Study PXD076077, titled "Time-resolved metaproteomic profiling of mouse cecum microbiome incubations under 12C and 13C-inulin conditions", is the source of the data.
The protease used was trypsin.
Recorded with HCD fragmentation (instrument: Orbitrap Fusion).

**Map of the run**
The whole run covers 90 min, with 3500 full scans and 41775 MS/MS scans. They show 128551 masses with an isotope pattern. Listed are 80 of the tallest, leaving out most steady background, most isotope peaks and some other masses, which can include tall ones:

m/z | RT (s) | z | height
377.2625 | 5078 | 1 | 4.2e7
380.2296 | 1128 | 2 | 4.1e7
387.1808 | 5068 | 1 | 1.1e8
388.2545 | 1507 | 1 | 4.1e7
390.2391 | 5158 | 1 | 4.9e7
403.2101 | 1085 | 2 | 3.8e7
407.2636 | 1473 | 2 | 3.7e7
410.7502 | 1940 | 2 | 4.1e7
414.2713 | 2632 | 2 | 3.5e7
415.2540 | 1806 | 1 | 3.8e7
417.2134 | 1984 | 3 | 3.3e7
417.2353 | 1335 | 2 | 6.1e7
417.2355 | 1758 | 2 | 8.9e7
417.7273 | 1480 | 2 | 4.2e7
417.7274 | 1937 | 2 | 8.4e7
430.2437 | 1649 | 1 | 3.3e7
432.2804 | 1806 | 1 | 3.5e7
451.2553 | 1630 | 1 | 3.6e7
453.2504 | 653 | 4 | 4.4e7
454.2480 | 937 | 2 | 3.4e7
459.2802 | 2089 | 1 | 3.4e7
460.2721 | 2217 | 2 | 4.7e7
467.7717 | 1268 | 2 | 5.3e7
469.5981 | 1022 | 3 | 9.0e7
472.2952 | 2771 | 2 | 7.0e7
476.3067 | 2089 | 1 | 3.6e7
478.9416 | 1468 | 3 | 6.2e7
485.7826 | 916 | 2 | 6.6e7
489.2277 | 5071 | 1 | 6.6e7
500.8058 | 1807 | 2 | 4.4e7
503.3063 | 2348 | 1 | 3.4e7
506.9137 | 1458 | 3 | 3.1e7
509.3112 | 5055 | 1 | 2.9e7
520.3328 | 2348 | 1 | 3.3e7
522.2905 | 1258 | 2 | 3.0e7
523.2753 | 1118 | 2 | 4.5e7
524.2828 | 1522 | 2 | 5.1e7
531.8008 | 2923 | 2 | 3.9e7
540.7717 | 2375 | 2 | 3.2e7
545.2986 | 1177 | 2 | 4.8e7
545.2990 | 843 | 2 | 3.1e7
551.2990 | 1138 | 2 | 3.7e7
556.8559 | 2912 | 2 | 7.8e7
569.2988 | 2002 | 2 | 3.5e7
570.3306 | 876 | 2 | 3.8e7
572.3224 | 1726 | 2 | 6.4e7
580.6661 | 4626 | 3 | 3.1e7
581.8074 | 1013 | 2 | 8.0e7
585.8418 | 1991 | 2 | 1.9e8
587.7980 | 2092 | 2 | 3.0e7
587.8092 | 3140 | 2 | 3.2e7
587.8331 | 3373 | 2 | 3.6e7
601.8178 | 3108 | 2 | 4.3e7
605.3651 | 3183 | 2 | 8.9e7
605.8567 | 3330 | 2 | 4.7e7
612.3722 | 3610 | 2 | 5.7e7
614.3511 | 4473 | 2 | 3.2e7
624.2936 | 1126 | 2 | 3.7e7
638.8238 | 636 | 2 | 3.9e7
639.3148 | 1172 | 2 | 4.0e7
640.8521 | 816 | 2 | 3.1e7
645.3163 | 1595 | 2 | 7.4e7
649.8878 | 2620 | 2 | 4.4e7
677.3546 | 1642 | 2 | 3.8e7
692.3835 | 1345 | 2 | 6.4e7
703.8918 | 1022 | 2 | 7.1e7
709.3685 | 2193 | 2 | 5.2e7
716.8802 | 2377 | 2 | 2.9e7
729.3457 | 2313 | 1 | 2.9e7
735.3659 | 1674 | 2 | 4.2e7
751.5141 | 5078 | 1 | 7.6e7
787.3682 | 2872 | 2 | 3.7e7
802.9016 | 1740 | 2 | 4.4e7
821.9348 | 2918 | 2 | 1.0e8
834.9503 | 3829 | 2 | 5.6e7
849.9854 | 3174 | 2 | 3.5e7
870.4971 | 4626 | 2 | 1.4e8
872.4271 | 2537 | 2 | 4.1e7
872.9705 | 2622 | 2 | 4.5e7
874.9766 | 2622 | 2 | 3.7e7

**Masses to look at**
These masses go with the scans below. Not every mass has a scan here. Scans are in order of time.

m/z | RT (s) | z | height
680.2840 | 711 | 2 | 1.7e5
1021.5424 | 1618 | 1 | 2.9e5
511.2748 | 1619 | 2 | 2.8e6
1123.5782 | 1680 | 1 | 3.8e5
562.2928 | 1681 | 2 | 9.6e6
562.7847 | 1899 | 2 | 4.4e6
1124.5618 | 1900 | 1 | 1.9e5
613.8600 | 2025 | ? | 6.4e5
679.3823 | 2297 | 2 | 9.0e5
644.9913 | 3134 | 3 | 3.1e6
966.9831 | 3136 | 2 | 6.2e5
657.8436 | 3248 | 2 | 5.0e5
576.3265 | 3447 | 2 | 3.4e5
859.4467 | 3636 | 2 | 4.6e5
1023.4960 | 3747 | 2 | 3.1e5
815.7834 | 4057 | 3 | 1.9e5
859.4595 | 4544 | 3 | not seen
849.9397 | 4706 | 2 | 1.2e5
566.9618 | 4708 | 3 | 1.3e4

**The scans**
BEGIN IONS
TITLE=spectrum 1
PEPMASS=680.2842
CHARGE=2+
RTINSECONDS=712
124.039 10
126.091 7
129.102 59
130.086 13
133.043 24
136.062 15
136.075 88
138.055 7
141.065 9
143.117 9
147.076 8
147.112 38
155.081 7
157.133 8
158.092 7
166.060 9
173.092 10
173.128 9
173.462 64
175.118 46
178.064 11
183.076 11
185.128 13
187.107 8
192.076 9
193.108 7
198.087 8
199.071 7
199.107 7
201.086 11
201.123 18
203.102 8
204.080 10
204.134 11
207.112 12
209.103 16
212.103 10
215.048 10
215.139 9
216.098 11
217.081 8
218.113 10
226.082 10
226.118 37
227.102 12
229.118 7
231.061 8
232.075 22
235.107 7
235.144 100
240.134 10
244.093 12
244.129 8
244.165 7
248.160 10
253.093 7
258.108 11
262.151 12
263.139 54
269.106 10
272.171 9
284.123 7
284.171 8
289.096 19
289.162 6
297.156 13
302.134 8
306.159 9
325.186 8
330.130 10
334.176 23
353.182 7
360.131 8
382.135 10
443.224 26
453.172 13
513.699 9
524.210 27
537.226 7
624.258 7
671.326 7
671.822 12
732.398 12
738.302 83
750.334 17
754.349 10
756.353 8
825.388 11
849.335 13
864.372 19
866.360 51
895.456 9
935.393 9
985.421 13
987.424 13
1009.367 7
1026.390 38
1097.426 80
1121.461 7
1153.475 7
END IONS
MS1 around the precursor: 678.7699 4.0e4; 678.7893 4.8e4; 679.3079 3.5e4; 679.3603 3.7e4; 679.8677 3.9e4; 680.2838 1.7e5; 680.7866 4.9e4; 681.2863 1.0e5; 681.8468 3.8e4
Peak labels: 175.118 -> y1 +R | 306.159 -> y2 +M | 537.226 -> y4 +C(+57.02)A | 624.258 -> y5 +S | 738.302 -> y7 +GG | 866.360 -> y8 +Q | 1026.390 -> y9 +C(+57.02) | 513.699 -> y9 2+ | 1097.426 -> y10 +A | 263.139 -> b2 +VY | 334.176 -> b3 +A | 158.092 -> y1-NH3 | 849.335 -> y8-NH3 | 1009.367 -> y9-NH3 | 235.144 -> a2 | 360.131 -> internal AC(+57.02)Q | 133.043 -> C(cam) immonium | 136.075 -> Y immonium
Putative peptide: VYAC(+57.02)QGGSC(+57.02)AMR
Assignment confidence: firm, 99%

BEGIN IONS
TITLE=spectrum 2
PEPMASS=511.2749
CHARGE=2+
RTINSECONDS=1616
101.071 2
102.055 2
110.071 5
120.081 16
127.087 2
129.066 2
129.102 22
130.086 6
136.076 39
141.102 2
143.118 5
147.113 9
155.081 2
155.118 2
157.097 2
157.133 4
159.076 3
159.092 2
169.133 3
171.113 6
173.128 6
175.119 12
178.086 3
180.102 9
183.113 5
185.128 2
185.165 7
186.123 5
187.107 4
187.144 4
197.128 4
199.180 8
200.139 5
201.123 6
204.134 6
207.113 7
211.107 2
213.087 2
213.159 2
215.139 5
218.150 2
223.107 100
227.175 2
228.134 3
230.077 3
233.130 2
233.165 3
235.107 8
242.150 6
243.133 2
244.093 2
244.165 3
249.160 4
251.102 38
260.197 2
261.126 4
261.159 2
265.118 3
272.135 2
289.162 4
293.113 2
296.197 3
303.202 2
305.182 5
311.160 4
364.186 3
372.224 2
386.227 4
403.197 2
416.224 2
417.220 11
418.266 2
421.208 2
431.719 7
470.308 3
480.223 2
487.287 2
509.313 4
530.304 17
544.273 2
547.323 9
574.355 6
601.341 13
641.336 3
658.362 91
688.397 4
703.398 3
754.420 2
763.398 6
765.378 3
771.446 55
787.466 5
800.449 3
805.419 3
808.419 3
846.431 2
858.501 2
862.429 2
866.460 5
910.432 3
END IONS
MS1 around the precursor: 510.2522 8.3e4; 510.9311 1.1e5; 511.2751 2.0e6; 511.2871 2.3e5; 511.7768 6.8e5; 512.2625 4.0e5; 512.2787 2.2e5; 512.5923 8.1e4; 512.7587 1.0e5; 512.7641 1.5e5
Peak labels: 175.119 -> y1 +R | 289.162 -> y2 +N | 417.220 -> y3 +Q | 530.304 -> y4 +L | 601.341 -> y5 +A | 658.362 -> y6 +G | 771.446 -> y7 +L | 386.227 -> y7 2+ | 251.102 -> b2 +SY | 364.186 -> b3 +L | 421.208 -> b4 +G | 272.135 -> y2-NH3 | 641.336 -> y6-NH3 | 754.420 -> y7-NH3 | 403.197 -> b4-H2O | 223.107 -> a2 | 129.066 -> internal GA | 143.118 -> internal LG-CO | 157.133 -> internal AL-CO | 171.113 -> internal LG | 185.128 -> internal AL | 242.150 -> internal LQ | 101.071 -> Q immonium | 136.076 -> Y immonium
Putative peptide: SYLGALQNR
Assignment confidence: firm, 99%

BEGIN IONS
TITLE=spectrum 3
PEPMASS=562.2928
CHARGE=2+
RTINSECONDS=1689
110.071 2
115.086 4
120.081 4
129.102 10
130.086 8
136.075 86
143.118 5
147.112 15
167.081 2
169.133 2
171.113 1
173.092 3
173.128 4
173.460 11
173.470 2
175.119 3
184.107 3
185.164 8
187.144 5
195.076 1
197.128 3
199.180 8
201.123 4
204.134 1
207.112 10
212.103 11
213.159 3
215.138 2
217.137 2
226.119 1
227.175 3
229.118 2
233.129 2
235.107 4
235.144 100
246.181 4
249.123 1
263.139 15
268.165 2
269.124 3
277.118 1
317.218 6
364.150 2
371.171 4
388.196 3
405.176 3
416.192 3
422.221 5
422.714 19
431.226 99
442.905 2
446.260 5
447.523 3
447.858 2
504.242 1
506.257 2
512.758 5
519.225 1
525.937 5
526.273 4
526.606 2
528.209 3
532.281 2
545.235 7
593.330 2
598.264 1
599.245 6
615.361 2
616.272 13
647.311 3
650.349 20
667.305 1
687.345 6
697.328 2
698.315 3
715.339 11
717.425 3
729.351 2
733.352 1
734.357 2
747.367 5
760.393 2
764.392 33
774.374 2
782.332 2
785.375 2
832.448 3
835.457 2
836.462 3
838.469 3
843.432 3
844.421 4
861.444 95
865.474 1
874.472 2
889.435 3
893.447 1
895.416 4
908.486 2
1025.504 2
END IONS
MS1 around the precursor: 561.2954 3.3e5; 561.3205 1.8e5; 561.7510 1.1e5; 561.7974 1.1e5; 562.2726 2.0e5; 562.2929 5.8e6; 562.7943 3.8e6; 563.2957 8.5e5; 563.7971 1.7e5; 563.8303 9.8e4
Peak labels: 147.112 -> y1 +K | 246.181 -> y2 +V | 317.218 -> y3 +A | 446.260 -> y4 +E | 593.330 -> y5 +F | 650.349 -> y6 +G | 764.392 -> y7 +N | 861.444 -> y8 +P | 431.226 -> y8 2+ | 512.758 -> y9 2+ +Y | 263.139 -> b2 +VY | 129.102 -> y1-H2O | 130.086 -> y1-NH3 | 747.367 -> y7-NH3 | 843.432 -> y8-H2O | 844.421 -> y8-NH3 | 422.221 -> y8-H2O 2+ | 422.714 -> y8-NH3 2+ | 504.242 -> y9-NH3 2+ | 235.144 -> a2 | 143.118 -> internal AV-CO | 171.113 -> internal AV | 184.107 -> internal PN-CO | 212.103 -> internal PN | 249.123 -> internal FE-CO | 269.124 -> internal PNG | 277.118 -> internal FE | 405.176 -> internal GFEA | 416.192 -> internal PNGF | 545.235 -> internal PNGFE | 616.272 -> internal PNGFEA | 120.081 -> F immonium | 136.075 -> Y immonium
Putative peptide: VYPNGFEAVK
Assignment confidence: firm, 99%

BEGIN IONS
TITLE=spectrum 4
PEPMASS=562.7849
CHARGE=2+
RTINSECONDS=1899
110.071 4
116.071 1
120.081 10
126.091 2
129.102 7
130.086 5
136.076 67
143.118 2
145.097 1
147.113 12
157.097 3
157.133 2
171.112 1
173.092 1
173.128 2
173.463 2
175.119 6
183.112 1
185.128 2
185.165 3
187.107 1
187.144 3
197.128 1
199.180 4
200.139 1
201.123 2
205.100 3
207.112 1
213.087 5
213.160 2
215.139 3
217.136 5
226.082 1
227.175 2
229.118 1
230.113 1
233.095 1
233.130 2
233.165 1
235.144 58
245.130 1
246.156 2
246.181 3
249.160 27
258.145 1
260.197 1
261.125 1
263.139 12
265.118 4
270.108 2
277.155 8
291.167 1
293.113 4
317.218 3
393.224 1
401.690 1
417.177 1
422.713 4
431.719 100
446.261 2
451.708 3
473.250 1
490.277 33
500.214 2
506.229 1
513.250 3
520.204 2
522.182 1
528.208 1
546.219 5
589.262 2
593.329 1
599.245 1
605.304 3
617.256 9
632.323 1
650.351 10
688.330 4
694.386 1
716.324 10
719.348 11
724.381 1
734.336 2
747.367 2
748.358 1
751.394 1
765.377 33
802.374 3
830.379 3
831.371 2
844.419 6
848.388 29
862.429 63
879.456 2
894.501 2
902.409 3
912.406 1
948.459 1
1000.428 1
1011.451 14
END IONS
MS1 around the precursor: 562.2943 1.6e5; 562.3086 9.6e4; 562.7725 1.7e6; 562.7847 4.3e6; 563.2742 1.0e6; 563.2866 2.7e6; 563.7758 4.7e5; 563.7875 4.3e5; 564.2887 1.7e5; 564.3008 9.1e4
Compared with scan 3, this peptide measures about 0.98 Da heavier. Recurring here: that scan's b2, y1, y2, y3, y4, y5 and y6. Moved by the same mass, divided by the ion's charge: that scan's y7 to 765.377, y8 to 862.429, y8 2+ to 431.719, y9 2+ to 513.250.
Peak labels: 147.113 -> y1 +K | 246.181 -> y2 +V | 317.218 -> y3 +A | 446.261 -> y4 +E | 593.329 -> y5 +F | 650.351 -> y6 +G | 765.377 -> y7 +N(+0.98) | 862.429 -> y8 +P | 431.719 -> y8 2+ | 513.250 -> y9 2+ +Y | 263.139 -> b2 +VY | 129.102 -> y1-H2O | 130.086 -> y1-NH3 | 747.367 -> y7-H2O | 844.419 -> y8-H2O | 422.713 -> y8-H2O 2+ | 245.130 -> b2-H2O | 235.144 -> a2 | 143.118 -> internal AV-CO | 171.112 -> internal AV | 213.087 -> internal PN(+0.98) | 233.130 -> internal YP-CO | 261.125 -> internal YP | 270.108 -> internal PN(+0.98)G | 417.177 -> internal PN(+0.98)GF | 546.219 -> internal PN(+0.98)GFE | 617.256 -> internal PN(+0.98)GFEA | 120.081 -> F immonium | 136.076 -> Y immonium
Putative peptide: VYPN(+0.98)GFEAVK
Assignment confidence: firm, 99%

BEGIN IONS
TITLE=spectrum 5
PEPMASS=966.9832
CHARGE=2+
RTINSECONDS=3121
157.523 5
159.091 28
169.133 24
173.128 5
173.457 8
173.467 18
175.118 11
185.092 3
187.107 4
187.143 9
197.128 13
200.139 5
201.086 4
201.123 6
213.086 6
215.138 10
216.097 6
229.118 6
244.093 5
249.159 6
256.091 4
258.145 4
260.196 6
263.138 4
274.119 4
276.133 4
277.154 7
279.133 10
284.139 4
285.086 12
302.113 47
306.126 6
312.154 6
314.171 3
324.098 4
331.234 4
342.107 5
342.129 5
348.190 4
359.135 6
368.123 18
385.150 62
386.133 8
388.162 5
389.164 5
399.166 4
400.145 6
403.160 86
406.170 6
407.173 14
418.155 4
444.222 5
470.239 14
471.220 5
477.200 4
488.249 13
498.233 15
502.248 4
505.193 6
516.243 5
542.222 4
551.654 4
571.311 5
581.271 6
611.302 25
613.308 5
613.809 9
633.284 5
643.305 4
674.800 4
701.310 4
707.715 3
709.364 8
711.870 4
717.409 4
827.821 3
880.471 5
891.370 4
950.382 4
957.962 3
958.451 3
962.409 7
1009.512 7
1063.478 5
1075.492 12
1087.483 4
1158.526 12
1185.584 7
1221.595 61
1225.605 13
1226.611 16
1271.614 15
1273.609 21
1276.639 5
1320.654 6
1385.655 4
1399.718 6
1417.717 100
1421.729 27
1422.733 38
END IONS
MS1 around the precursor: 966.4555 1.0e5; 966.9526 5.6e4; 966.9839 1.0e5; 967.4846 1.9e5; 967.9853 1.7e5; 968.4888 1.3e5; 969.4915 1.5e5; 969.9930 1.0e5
Peak labels: 260.196 -> y2 +LK | 331.234 -> y3 +A | 717.409 -> y6 +KEE | 880.471 -> y7 +Y | 1009.512 -> y8 +E | 1221.595 -> y10 +PD | 611.302 -> y10 2+ | 1320.654 -> y11 +V | 1417.717 -> y12 +P | 709.364 -> y12 2+ | 302.113 -> b2 +WD | 403.160 -> b3 +T | 516.243 -> b4 +I | 571.311 -> y5-H2O | 1399.718 -> y12-H2O | 385.150 -> b3-H2O | 498.233 -> b4-H2O | 274.119 -> a2 | 488.249 -> a4 | 169.133 -> internal PV-CO | 185.092 -> internal PD-CO | 187.143 -> internal TI-CO | 197.128 -> internal PV | 201.086 -> internal EA | 213.086 -> internal PD | 215.138 -> internal TI | 258.145 -> internal KE | 312.154 -> internal VPD | 314.171 -> internal EAL | 342.129 -> internal PDE | 505.193 -> internal PDEY | 633.284 -> internal PDEYK | 701.310 -> internal PVPDEY | 159.091 -> W immonium
Putative peptide: WDTIPVPDEYKEEALK
Assignment confidence: firm, 99%

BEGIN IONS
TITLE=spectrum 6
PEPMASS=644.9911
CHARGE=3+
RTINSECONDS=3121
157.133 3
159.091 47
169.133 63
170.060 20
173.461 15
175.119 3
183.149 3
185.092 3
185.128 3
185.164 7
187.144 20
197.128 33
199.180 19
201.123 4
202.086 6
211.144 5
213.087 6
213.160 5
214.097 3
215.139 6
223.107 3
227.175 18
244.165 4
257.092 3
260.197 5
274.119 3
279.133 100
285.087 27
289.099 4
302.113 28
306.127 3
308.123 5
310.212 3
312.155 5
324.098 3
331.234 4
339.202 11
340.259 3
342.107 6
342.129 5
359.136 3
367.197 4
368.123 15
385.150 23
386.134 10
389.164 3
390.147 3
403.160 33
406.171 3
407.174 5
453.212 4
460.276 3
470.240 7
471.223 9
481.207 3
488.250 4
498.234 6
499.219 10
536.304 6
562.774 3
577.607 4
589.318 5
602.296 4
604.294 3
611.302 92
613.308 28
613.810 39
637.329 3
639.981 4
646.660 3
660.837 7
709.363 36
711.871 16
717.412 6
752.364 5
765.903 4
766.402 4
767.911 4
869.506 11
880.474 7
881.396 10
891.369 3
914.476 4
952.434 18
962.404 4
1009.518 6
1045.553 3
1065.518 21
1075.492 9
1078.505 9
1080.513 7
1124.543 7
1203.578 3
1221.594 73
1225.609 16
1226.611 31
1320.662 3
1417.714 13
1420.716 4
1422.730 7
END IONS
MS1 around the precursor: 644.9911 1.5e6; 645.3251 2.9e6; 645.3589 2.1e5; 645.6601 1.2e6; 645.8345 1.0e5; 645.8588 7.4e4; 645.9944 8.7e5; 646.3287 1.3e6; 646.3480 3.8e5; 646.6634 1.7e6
Same neutral mass as scan 5, at another charge and at about the same time. Recurring here: that scan's y6, y7, y8, y10, y10 2+, y11, y12 and y12 2+.
Peak labels: 260.197 -> y2 +LK | 331.234 -> y3 +A | 460.276 -> y4 +E | 589.318 -> y5 +E | 717.412 -> y6 +K | 880.474 -> y7 +Y | 1009.518 -> y8 +E | 1124.543 -> y9 +D | 562.774 -> y9 2+ | 1221.594 -> y10 +P | 611.302 -> y10 2+ | 1320.662 -> y11 +V | 660.837 -> y11 2+ | 1417.714 -> y12 +P | 709.363 -> y12 2+ | 765.903 -> y13 2+ +I | 302.113 -> b2 +WD | 403.160 -> b3 +T | 1203.578 -> y10-H2O | 602.296 -> y10-H2O 2+ | 385.150 -> b3-H2O | 498.234 -> b4-H2O | 274.119 -> a2 | 310.212 -> internal IPV | 312.155 -> internal VPD | 342.129 -> internal PDE | 159.091 -> W immonium | 766.402 -> y13 2+ M+1
Putative peptide: WDTIPVPDEYKEEALK
Assignment confidence: firm, 99%

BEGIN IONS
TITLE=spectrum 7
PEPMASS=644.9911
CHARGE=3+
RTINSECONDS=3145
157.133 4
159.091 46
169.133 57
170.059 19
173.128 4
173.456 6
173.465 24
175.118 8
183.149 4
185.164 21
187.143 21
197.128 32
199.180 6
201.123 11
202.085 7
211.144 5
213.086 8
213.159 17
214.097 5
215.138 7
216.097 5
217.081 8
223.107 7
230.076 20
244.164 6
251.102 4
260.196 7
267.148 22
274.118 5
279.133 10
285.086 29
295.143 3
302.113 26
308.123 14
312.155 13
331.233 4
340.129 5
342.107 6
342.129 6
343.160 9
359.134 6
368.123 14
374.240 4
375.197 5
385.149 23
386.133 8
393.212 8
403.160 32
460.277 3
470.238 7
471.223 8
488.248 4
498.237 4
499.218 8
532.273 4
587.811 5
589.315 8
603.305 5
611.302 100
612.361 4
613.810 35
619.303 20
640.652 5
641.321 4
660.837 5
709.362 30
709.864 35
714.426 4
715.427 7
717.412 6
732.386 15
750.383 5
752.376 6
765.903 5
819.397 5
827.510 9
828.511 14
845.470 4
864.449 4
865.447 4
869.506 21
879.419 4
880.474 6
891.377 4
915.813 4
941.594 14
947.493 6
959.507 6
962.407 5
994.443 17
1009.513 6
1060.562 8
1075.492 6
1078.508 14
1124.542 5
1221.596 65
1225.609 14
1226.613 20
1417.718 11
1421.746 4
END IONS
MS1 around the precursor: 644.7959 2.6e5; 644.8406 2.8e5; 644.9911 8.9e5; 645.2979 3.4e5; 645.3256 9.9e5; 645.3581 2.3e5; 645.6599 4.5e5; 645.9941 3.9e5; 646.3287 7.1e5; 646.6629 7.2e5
Same precursor as scan 6 and at about the same time. Recurring here: scan 6's y8, y9, y10, y10 2+, y11 2+, y12, y12 2+ and y13 2+.
Peak labels: 260.196 -> y2 +LK | 331.233 -> y3 +A | 460.277 -> y4 +E | 589.315 -> y5 +E | 717.412 -> y6 +K | 880.474 -> y7 +Y | 1009.513 -> y8 +E | 1124.542 -> y9 +D | 1221.596 -> y10 +P | 611.302 -> y10 2+ | 660.837 -> y11 2+ +V | 1417.718 -> y12 +P | 709.362 -> y12 2+ | 765.903 -> y13 2+ +I | 302.113 -> b2 +WD | 403.160 -> b3 +T | 385.149 -> b3-H2O | 498.237 -> b4-H2O | 274.118 -> a2 | 312.155 -> internal VPD | 342.129 -> internal PDE | 159.091 -> W immonium | 709.864 -> y12 2+ M+1
Putative peptide: WDTIPVPDEYKEEALK
Assignment confidence: firm, 99%

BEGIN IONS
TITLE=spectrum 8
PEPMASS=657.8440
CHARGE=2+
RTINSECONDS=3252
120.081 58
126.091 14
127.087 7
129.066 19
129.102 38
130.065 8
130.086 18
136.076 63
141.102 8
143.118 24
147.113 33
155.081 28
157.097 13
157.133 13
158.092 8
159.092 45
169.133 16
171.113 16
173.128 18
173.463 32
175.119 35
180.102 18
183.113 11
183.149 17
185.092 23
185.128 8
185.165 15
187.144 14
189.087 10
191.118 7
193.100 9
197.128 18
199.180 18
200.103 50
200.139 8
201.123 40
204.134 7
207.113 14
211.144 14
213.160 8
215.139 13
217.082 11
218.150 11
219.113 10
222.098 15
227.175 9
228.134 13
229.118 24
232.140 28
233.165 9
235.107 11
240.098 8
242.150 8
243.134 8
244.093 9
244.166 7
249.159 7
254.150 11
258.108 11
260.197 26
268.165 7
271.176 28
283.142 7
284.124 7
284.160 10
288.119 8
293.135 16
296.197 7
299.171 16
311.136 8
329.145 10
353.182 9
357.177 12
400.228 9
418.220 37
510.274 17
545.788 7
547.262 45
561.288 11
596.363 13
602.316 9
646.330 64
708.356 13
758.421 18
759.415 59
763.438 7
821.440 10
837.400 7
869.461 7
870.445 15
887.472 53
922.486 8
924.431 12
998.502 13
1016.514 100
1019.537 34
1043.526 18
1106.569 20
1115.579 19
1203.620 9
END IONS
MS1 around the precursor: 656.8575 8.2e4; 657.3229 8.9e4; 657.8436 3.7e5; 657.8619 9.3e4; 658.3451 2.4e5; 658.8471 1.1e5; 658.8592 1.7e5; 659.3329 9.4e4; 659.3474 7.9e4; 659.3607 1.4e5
Peak labels: 175.119 -> y1 +R | 232.140 -> y2 +G | 418.220 -> y3 +W | 547.262 -> y4 +E | 646.330 -> y5 +V | 759.415 -> y6 +L | 887.472 -> y7 +Q | 1016.514 -> y8 +E | 1115.579 -> y9 +V | 129.066 -> b2 +AG | 200.103 -> b3 +A | 299.171 -> b4 +V | 158.092 -> y1-NH3 | 869.461 -> y7-H2O | 870.445 -> y7-NH3 | 998.502 -> y8-H2O | 271.176 -> a4 | 228.134 -> internal GAV | 357.177 -> internal VEQ | 159.092 -> W immonium
Putative peptide: AGAVEQLVEWGR
Assignment confidence: firm, 99%

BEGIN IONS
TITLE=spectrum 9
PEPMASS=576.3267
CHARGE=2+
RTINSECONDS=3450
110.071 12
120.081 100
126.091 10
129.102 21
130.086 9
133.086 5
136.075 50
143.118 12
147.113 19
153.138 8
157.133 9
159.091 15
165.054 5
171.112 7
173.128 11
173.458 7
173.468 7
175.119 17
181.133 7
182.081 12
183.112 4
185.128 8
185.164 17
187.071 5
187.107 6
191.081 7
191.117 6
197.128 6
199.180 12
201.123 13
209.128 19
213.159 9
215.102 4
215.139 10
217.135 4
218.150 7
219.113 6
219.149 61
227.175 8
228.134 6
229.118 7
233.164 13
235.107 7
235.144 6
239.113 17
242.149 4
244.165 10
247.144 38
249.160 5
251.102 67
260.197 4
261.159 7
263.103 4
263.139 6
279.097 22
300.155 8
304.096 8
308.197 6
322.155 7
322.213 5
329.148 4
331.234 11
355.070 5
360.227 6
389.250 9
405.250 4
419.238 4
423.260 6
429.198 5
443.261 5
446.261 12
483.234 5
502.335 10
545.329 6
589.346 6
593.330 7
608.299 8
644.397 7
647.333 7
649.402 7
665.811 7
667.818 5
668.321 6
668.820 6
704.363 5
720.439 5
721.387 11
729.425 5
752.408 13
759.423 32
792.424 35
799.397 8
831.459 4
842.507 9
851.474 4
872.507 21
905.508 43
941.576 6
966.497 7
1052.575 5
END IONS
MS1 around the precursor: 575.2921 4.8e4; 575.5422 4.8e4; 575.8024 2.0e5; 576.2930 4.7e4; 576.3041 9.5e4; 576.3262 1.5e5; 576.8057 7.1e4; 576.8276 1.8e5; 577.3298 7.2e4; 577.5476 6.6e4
Peak labels: 147.113 -> y1 +K | 260.197 -> y2 +I | 331.234 -> y3 +A | 446.261 -> y4 +D | 593.330 -> y5 +F | 721.387 -> y6 +Q | 792.424 -> y7 +A | 905.508 -> y8 +L | 1052.575 -> y9 +F | 247.144 -> b2 +VF | 360.227 -> b3 +L | 129.102 -> y1-H2O | 130.086 -> y1-NH3 | 704.363 -> y6-NH3 | 219.149 -> a2 | 300.155 -> internal DAI | 120.081 -> F immonium
Putative peptide: VFLAQFDAIK
Assignment confidence: firm, 99%

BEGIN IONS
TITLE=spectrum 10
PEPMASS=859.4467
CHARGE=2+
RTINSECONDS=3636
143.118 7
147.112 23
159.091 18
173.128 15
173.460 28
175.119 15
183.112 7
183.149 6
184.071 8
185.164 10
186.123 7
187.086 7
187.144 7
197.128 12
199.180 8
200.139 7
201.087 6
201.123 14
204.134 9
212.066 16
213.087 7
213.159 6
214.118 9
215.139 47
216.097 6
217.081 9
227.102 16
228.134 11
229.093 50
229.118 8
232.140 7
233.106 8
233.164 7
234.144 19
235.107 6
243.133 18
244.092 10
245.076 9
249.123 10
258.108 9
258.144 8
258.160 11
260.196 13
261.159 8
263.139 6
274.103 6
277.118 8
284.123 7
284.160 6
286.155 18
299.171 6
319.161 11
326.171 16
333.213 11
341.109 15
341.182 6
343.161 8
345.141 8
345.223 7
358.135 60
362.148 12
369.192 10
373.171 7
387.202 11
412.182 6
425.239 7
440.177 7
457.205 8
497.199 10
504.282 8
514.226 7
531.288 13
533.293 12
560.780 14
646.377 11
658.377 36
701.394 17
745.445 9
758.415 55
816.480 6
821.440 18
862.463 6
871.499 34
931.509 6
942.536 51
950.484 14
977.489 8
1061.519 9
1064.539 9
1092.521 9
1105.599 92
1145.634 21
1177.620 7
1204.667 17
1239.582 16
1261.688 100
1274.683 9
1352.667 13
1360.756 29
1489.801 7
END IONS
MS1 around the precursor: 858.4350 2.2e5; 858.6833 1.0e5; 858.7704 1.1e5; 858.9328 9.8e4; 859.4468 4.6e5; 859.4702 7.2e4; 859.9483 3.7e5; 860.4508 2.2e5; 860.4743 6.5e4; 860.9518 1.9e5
Peak labels: 175.119 -> y1 +R | 232.140 -> y2 +G | 345.223 -> y3 +I | 531.288 -> y5 +GE | 701.394 -> y7 +GL | 758.415 -> y8 +G | 871.499 -> y9 +I | 942.536 -> y10 +A | 1105.599 -> y11 +Y | 1204.667 -> y12 +V | 1261.688 -> y13 +G | 1360.756 -> y14 +V | 1489.801 -> y15 +E | 229.093 -> b2 +NN | 358.135 -> b3 +E | 457.205 -> b4 +V | 514.226 -> b5 +G | 212.066 -> b2-NH3 | 341.109 -> b3-NH3 | 440.177 -> b4-NH3 | 497.199 -> b5-NH3 | 201.123 -> internal EV-CO | 215.139 -> internal EI-CO | 216.097 -> internal NE-CO | 228.134 -> internal IGG | 229.118 -> internal EV | 235.107 -> internal YA | 243.133 -> internal EI | 244.092 -> internal NE | 263.139 -> internal VY | 299.171 -> internal AIGG | 343.161 -> internal NEV
Putative peptide: NNEVGVYAIGGLGEIGR
Assignment confidence: firm, 99%

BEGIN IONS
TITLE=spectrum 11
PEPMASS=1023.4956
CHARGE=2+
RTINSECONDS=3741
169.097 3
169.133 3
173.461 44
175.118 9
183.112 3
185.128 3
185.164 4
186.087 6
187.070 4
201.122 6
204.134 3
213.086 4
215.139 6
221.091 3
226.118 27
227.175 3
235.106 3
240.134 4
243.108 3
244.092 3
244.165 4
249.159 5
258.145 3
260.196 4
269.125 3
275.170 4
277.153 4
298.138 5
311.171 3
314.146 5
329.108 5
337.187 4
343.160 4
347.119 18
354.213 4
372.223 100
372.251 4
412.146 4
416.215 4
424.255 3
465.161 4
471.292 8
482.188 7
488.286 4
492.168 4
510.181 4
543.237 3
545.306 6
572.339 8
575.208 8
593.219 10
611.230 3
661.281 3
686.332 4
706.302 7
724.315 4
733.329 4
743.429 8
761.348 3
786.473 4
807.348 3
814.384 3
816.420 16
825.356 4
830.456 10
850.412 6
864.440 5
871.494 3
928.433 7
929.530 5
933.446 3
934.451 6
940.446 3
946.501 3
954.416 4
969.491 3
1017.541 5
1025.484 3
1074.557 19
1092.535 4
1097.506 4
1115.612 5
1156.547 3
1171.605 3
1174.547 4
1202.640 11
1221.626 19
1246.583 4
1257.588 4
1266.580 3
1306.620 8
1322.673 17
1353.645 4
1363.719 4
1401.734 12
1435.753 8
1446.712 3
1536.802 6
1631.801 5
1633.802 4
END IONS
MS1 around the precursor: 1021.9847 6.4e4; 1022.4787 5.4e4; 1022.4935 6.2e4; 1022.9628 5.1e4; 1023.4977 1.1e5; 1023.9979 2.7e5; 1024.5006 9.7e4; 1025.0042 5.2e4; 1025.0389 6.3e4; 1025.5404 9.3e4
Peak labels: 275.170 -> y2 +QK | 372.223 -> y3 +P | 471.292 -> y4 +V | 572.339 -> y5 +T | 786.473 -> y7 +TI | 946.501 -> y8 +C(+57.02) | 1017.541 -> y9 +A | 1074.557 -> y10 +G | 1221.626 -> y11 +F | 1322.673 -> y12 +T | 1435.753 -> y13 +L | 1536.802 -> y14 +T | 347.119 -> b4 | 510.181 -> b5 +Y | 611.230 -> b6 +T | 724.315 -> b7 +L | 825.356 -> b8 +T | 258.145 -> y2-NH3 | 354.213 -> y3-H2O | 329.108 -> b4-H2O | 492.168 -> b5-H2O | 593.219 -> b6-H2O | 706.302 -> b7-H2O | 807.348 -> b8-H2O | 954.416 -> b9-H2O | 482.188 -> a5
Putative peptide: SGSDYTLTFGAC(+57.02)TITVPQK
Assignment confidence: firm, 99%

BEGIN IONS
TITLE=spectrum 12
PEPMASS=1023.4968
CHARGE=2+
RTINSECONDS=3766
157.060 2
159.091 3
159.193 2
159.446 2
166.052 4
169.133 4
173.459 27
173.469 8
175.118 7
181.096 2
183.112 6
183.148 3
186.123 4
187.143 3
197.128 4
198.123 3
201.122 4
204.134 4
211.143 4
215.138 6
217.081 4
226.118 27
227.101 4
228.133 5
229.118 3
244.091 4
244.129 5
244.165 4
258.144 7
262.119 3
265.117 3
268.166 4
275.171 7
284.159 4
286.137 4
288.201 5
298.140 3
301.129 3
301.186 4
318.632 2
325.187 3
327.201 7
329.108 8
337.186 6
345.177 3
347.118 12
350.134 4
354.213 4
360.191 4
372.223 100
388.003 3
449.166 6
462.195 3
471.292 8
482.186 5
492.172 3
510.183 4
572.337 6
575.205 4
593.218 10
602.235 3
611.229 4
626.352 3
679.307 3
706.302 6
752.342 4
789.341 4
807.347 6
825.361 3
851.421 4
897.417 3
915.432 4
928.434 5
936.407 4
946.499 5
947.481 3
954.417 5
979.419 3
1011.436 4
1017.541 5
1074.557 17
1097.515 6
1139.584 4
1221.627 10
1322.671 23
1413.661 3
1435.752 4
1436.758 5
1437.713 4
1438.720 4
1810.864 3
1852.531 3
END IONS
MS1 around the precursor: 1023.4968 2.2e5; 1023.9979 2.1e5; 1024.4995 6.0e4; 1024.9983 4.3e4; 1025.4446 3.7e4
The same precursor as scan 11 and at about the same time. Recurring here: scan 11's y4, y5, y8, y9, y10, y11, y12 and y13.
Peak labels: 275.171 -> y2 +QK | 372.223 -> y3 +P | 471.292 -> y4 +V | 572.337 -> y5 +T | 946.499 -> y8 +C(+57.02)TI | 1017.541 -> y9 +A | 1074.557 -> y10 +G | 1221.627 -> y11 +F | 1322.671 -> y12 +T | 1435.752 -> y13 +L | 347.118 -> b4 | 510.183 -> b5 +Y | 611.229 -> b6 +T | 825.361 -> b8 +LT | 258.144 -> y2-NH3 | 354.213 -> y3-H2O | 329.108 -> b4-H2O | 492.172 -> b5-H2O | 593.218 -> b6-H2O | 706.302 -> b7-H2O | 807.347 -> b8-H2O | 954.417 -> b9-H2O | 1011.436 -> b10-H2O | 482.186 -> a5 | 169.133 -> internal VP-CO | 183.112 -> internal TV-H2O | 187.143 -> internal TL-CO | 197.128 -> internal VP | 198.123 -> internal PQ-CO | 201.122 -> internal TV | 215.138 -> internal TL | 226.118 -> internal PQ | 265.117 -> internal YT | 325.187 -> internal VPQ | 1436.758 -> y13 M+1
Putative peptide: SGSDYTLTFGAC(+57.02)TITVPQK
Assignment confidence: firm, 99%

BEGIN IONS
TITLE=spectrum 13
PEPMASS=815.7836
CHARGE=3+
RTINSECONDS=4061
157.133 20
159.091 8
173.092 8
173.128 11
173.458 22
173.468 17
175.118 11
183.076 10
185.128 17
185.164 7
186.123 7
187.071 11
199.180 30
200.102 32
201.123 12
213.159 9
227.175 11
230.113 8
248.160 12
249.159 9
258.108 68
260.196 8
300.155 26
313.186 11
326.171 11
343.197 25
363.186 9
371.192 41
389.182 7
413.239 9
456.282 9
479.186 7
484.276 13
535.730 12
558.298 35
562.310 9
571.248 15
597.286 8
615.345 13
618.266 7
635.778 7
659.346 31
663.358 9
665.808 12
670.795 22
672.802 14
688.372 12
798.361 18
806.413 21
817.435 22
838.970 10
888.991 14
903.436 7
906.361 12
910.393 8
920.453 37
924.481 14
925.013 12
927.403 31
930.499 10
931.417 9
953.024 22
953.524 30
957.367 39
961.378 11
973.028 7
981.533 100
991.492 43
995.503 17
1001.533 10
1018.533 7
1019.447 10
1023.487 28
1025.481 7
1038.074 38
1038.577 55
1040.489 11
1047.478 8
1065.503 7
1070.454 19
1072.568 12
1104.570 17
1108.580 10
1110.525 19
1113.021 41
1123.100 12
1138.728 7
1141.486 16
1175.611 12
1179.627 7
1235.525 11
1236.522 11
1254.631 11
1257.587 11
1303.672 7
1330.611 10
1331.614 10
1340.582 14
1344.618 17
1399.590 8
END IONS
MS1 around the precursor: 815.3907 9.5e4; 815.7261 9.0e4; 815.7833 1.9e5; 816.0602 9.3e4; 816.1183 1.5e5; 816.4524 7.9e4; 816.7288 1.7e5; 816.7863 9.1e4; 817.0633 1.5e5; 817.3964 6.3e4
Peak labels: 260.196 -> y2 +IK | 1138.728 -> y10 | 888.991 -> y16 2+ | 953.024 -> y18 2+ +GA | 981.533 -> y19 2+ +G | 1038.074 -> y20 2+ +L | 187.071 -> b2 +AD | 258.108 -> b3 +A | 371.192 -> b4 +L | 484.276 -> b5 +L | 973.028 -> y19-NH3 2+ | 230.113 -> a3 | 343.197 -> a4 | 456.282 -> a5 | 300.155 -> internal DAL | 313.186 -> internal ALQ | 413.239 -> internal DALL | 953.524 -> y18 2+ M+1 | 1038.577 -> y20 2+ M+1
Putative peptide: ADALLGGATYSTADTVRPALQLIK
Assignment confidence: good, 90%

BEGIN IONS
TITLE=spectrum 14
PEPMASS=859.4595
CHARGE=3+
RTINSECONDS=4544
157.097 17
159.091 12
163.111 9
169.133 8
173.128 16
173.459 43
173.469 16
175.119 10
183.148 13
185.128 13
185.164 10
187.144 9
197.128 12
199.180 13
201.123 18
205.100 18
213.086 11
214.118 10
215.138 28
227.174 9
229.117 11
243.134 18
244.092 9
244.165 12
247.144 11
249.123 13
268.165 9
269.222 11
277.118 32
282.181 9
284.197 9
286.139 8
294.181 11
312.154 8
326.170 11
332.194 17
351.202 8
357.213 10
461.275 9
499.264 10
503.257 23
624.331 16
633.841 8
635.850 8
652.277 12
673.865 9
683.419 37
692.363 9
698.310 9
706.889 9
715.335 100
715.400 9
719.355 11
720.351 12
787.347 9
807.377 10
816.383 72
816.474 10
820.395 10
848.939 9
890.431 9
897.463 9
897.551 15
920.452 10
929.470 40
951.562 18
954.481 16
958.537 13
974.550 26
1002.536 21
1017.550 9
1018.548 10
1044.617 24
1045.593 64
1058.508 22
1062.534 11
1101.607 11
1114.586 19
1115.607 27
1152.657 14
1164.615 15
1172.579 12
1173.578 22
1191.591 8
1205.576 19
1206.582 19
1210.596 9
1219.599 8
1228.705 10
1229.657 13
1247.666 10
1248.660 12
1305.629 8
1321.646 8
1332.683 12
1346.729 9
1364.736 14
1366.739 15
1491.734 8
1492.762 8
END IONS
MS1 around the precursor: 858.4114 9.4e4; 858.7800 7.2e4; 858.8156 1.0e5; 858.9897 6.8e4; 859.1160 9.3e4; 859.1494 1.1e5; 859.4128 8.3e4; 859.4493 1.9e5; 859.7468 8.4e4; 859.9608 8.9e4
Peak labels: nothing assigned
Putative peptide: unidentified

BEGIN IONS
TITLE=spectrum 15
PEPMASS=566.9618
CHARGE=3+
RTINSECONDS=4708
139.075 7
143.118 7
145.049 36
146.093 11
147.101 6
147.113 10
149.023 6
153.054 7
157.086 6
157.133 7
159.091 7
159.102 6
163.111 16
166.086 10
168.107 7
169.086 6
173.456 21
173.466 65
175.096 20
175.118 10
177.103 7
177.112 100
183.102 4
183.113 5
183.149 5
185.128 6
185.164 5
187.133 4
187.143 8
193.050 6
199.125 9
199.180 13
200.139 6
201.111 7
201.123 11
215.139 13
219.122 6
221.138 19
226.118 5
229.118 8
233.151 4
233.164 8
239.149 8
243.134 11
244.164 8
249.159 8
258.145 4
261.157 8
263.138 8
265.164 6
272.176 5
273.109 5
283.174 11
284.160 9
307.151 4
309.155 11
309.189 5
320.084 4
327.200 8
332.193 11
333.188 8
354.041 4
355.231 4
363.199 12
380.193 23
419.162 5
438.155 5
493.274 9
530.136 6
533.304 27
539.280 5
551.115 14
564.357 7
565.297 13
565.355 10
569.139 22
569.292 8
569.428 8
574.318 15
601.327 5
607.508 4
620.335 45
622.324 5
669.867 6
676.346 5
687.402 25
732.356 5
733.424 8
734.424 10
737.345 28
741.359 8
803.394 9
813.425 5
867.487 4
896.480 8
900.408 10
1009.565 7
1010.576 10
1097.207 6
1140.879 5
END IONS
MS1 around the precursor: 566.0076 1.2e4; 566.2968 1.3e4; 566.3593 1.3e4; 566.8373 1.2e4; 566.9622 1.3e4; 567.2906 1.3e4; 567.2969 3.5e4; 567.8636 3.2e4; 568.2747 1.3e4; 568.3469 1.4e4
Peak labels: 175.118 -> y1 +R | 363.199 -> y3 +TS | 533.304 -> y5 +GI | 620.335 -> y6 +S | 733.424 -> y7 +L | 896.480 -> y8 +Y | 601.327 -> b6 | 732.356 -> b7 +M | 803.394 -> b8 +A | 284.160 -> b3-H2O
Putative peptide: TSLVEAMAYLSGITSR
Assignment confidence: good, 90%

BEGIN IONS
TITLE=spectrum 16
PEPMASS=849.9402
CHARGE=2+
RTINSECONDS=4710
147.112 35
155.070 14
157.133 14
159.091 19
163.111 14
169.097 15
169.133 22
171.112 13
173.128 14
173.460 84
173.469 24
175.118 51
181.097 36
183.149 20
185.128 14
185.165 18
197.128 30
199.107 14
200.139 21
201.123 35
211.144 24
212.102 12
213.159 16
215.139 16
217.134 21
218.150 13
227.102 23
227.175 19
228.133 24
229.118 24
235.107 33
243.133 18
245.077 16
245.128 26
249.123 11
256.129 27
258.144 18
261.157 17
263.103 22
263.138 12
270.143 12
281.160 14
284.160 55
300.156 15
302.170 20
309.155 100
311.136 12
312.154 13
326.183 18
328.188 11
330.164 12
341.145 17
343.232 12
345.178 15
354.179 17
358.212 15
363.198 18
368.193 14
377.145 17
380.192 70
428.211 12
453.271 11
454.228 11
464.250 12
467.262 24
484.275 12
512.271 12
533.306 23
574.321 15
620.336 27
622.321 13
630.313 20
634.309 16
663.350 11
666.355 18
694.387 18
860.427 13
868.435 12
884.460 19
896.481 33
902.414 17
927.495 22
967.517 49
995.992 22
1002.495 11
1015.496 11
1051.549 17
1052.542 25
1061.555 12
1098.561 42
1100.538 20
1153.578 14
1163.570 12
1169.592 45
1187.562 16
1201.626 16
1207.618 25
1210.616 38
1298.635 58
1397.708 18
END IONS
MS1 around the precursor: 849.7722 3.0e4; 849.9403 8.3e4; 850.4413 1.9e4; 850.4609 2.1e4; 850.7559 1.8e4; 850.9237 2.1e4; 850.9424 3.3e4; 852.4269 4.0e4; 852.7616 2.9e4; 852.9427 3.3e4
Same neutral mass as scan 15, in a different charge state and at about the same time. Recurring here: that scan's y1, y3, y5, y6 and y8.
Peak labels: 175.118 -> y1 +R | 363.198 -> y3 +TS | 533.306 -> y5 +GI | 620.336 -> y6 +S | 896.481 -> y8 +YL | 967.517 -> y9 +A | 1098.561 -> y10 +M | 1169.592 -> y11 +A | 1298.635 -> y12 +E | 1397.708 -> y13 +V | 302.170 -> b3 +TSL | 284.160 -> b3-H2O | 512.271 -> b5-H2O | 258.144 -> internal LSG | 300.156 -> internal VEA
Putative peptide: TSLVEAMAYLSGITSR
Assignment confidence: firm, 98%

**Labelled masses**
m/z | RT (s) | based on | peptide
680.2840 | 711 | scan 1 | VYAC(+57.02)QGGSC(+57.02)AMR
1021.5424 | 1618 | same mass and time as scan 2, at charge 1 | SYLGALQNR
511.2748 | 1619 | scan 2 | SYLGALQNR
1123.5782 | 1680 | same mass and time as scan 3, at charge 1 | VYPNGFEAVK
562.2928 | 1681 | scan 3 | VYPNGFEAVK
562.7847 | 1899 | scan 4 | VYPN(+0.98)GFEAVK
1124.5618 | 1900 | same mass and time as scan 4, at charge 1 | VYPN(+0.98)GFEAVK
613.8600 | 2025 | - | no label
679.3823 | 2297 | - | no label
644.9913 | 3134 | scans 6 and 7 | WDTIPVPDEYKEEALK
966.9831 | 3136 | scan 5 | WDTIPVPDEYKEEALK
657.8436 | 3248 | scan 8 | AGAVEQLVEWGR
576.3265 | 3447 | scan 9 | VFLAQFDAIK
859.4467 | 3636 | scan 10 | NNEVGVYAIGGLGEIGR
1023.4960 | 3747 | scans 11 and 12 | SGSDYTLTFGAC(+57.02)TITVPQK
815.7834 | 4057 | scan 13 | ADALLGGATYSTADTVRPALQLIK
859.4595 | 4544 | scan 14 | no label
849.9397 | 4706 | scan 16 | TSLVEAMAYLSGITSR
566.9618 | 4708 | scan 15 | TSLVEAMAYLSGITSR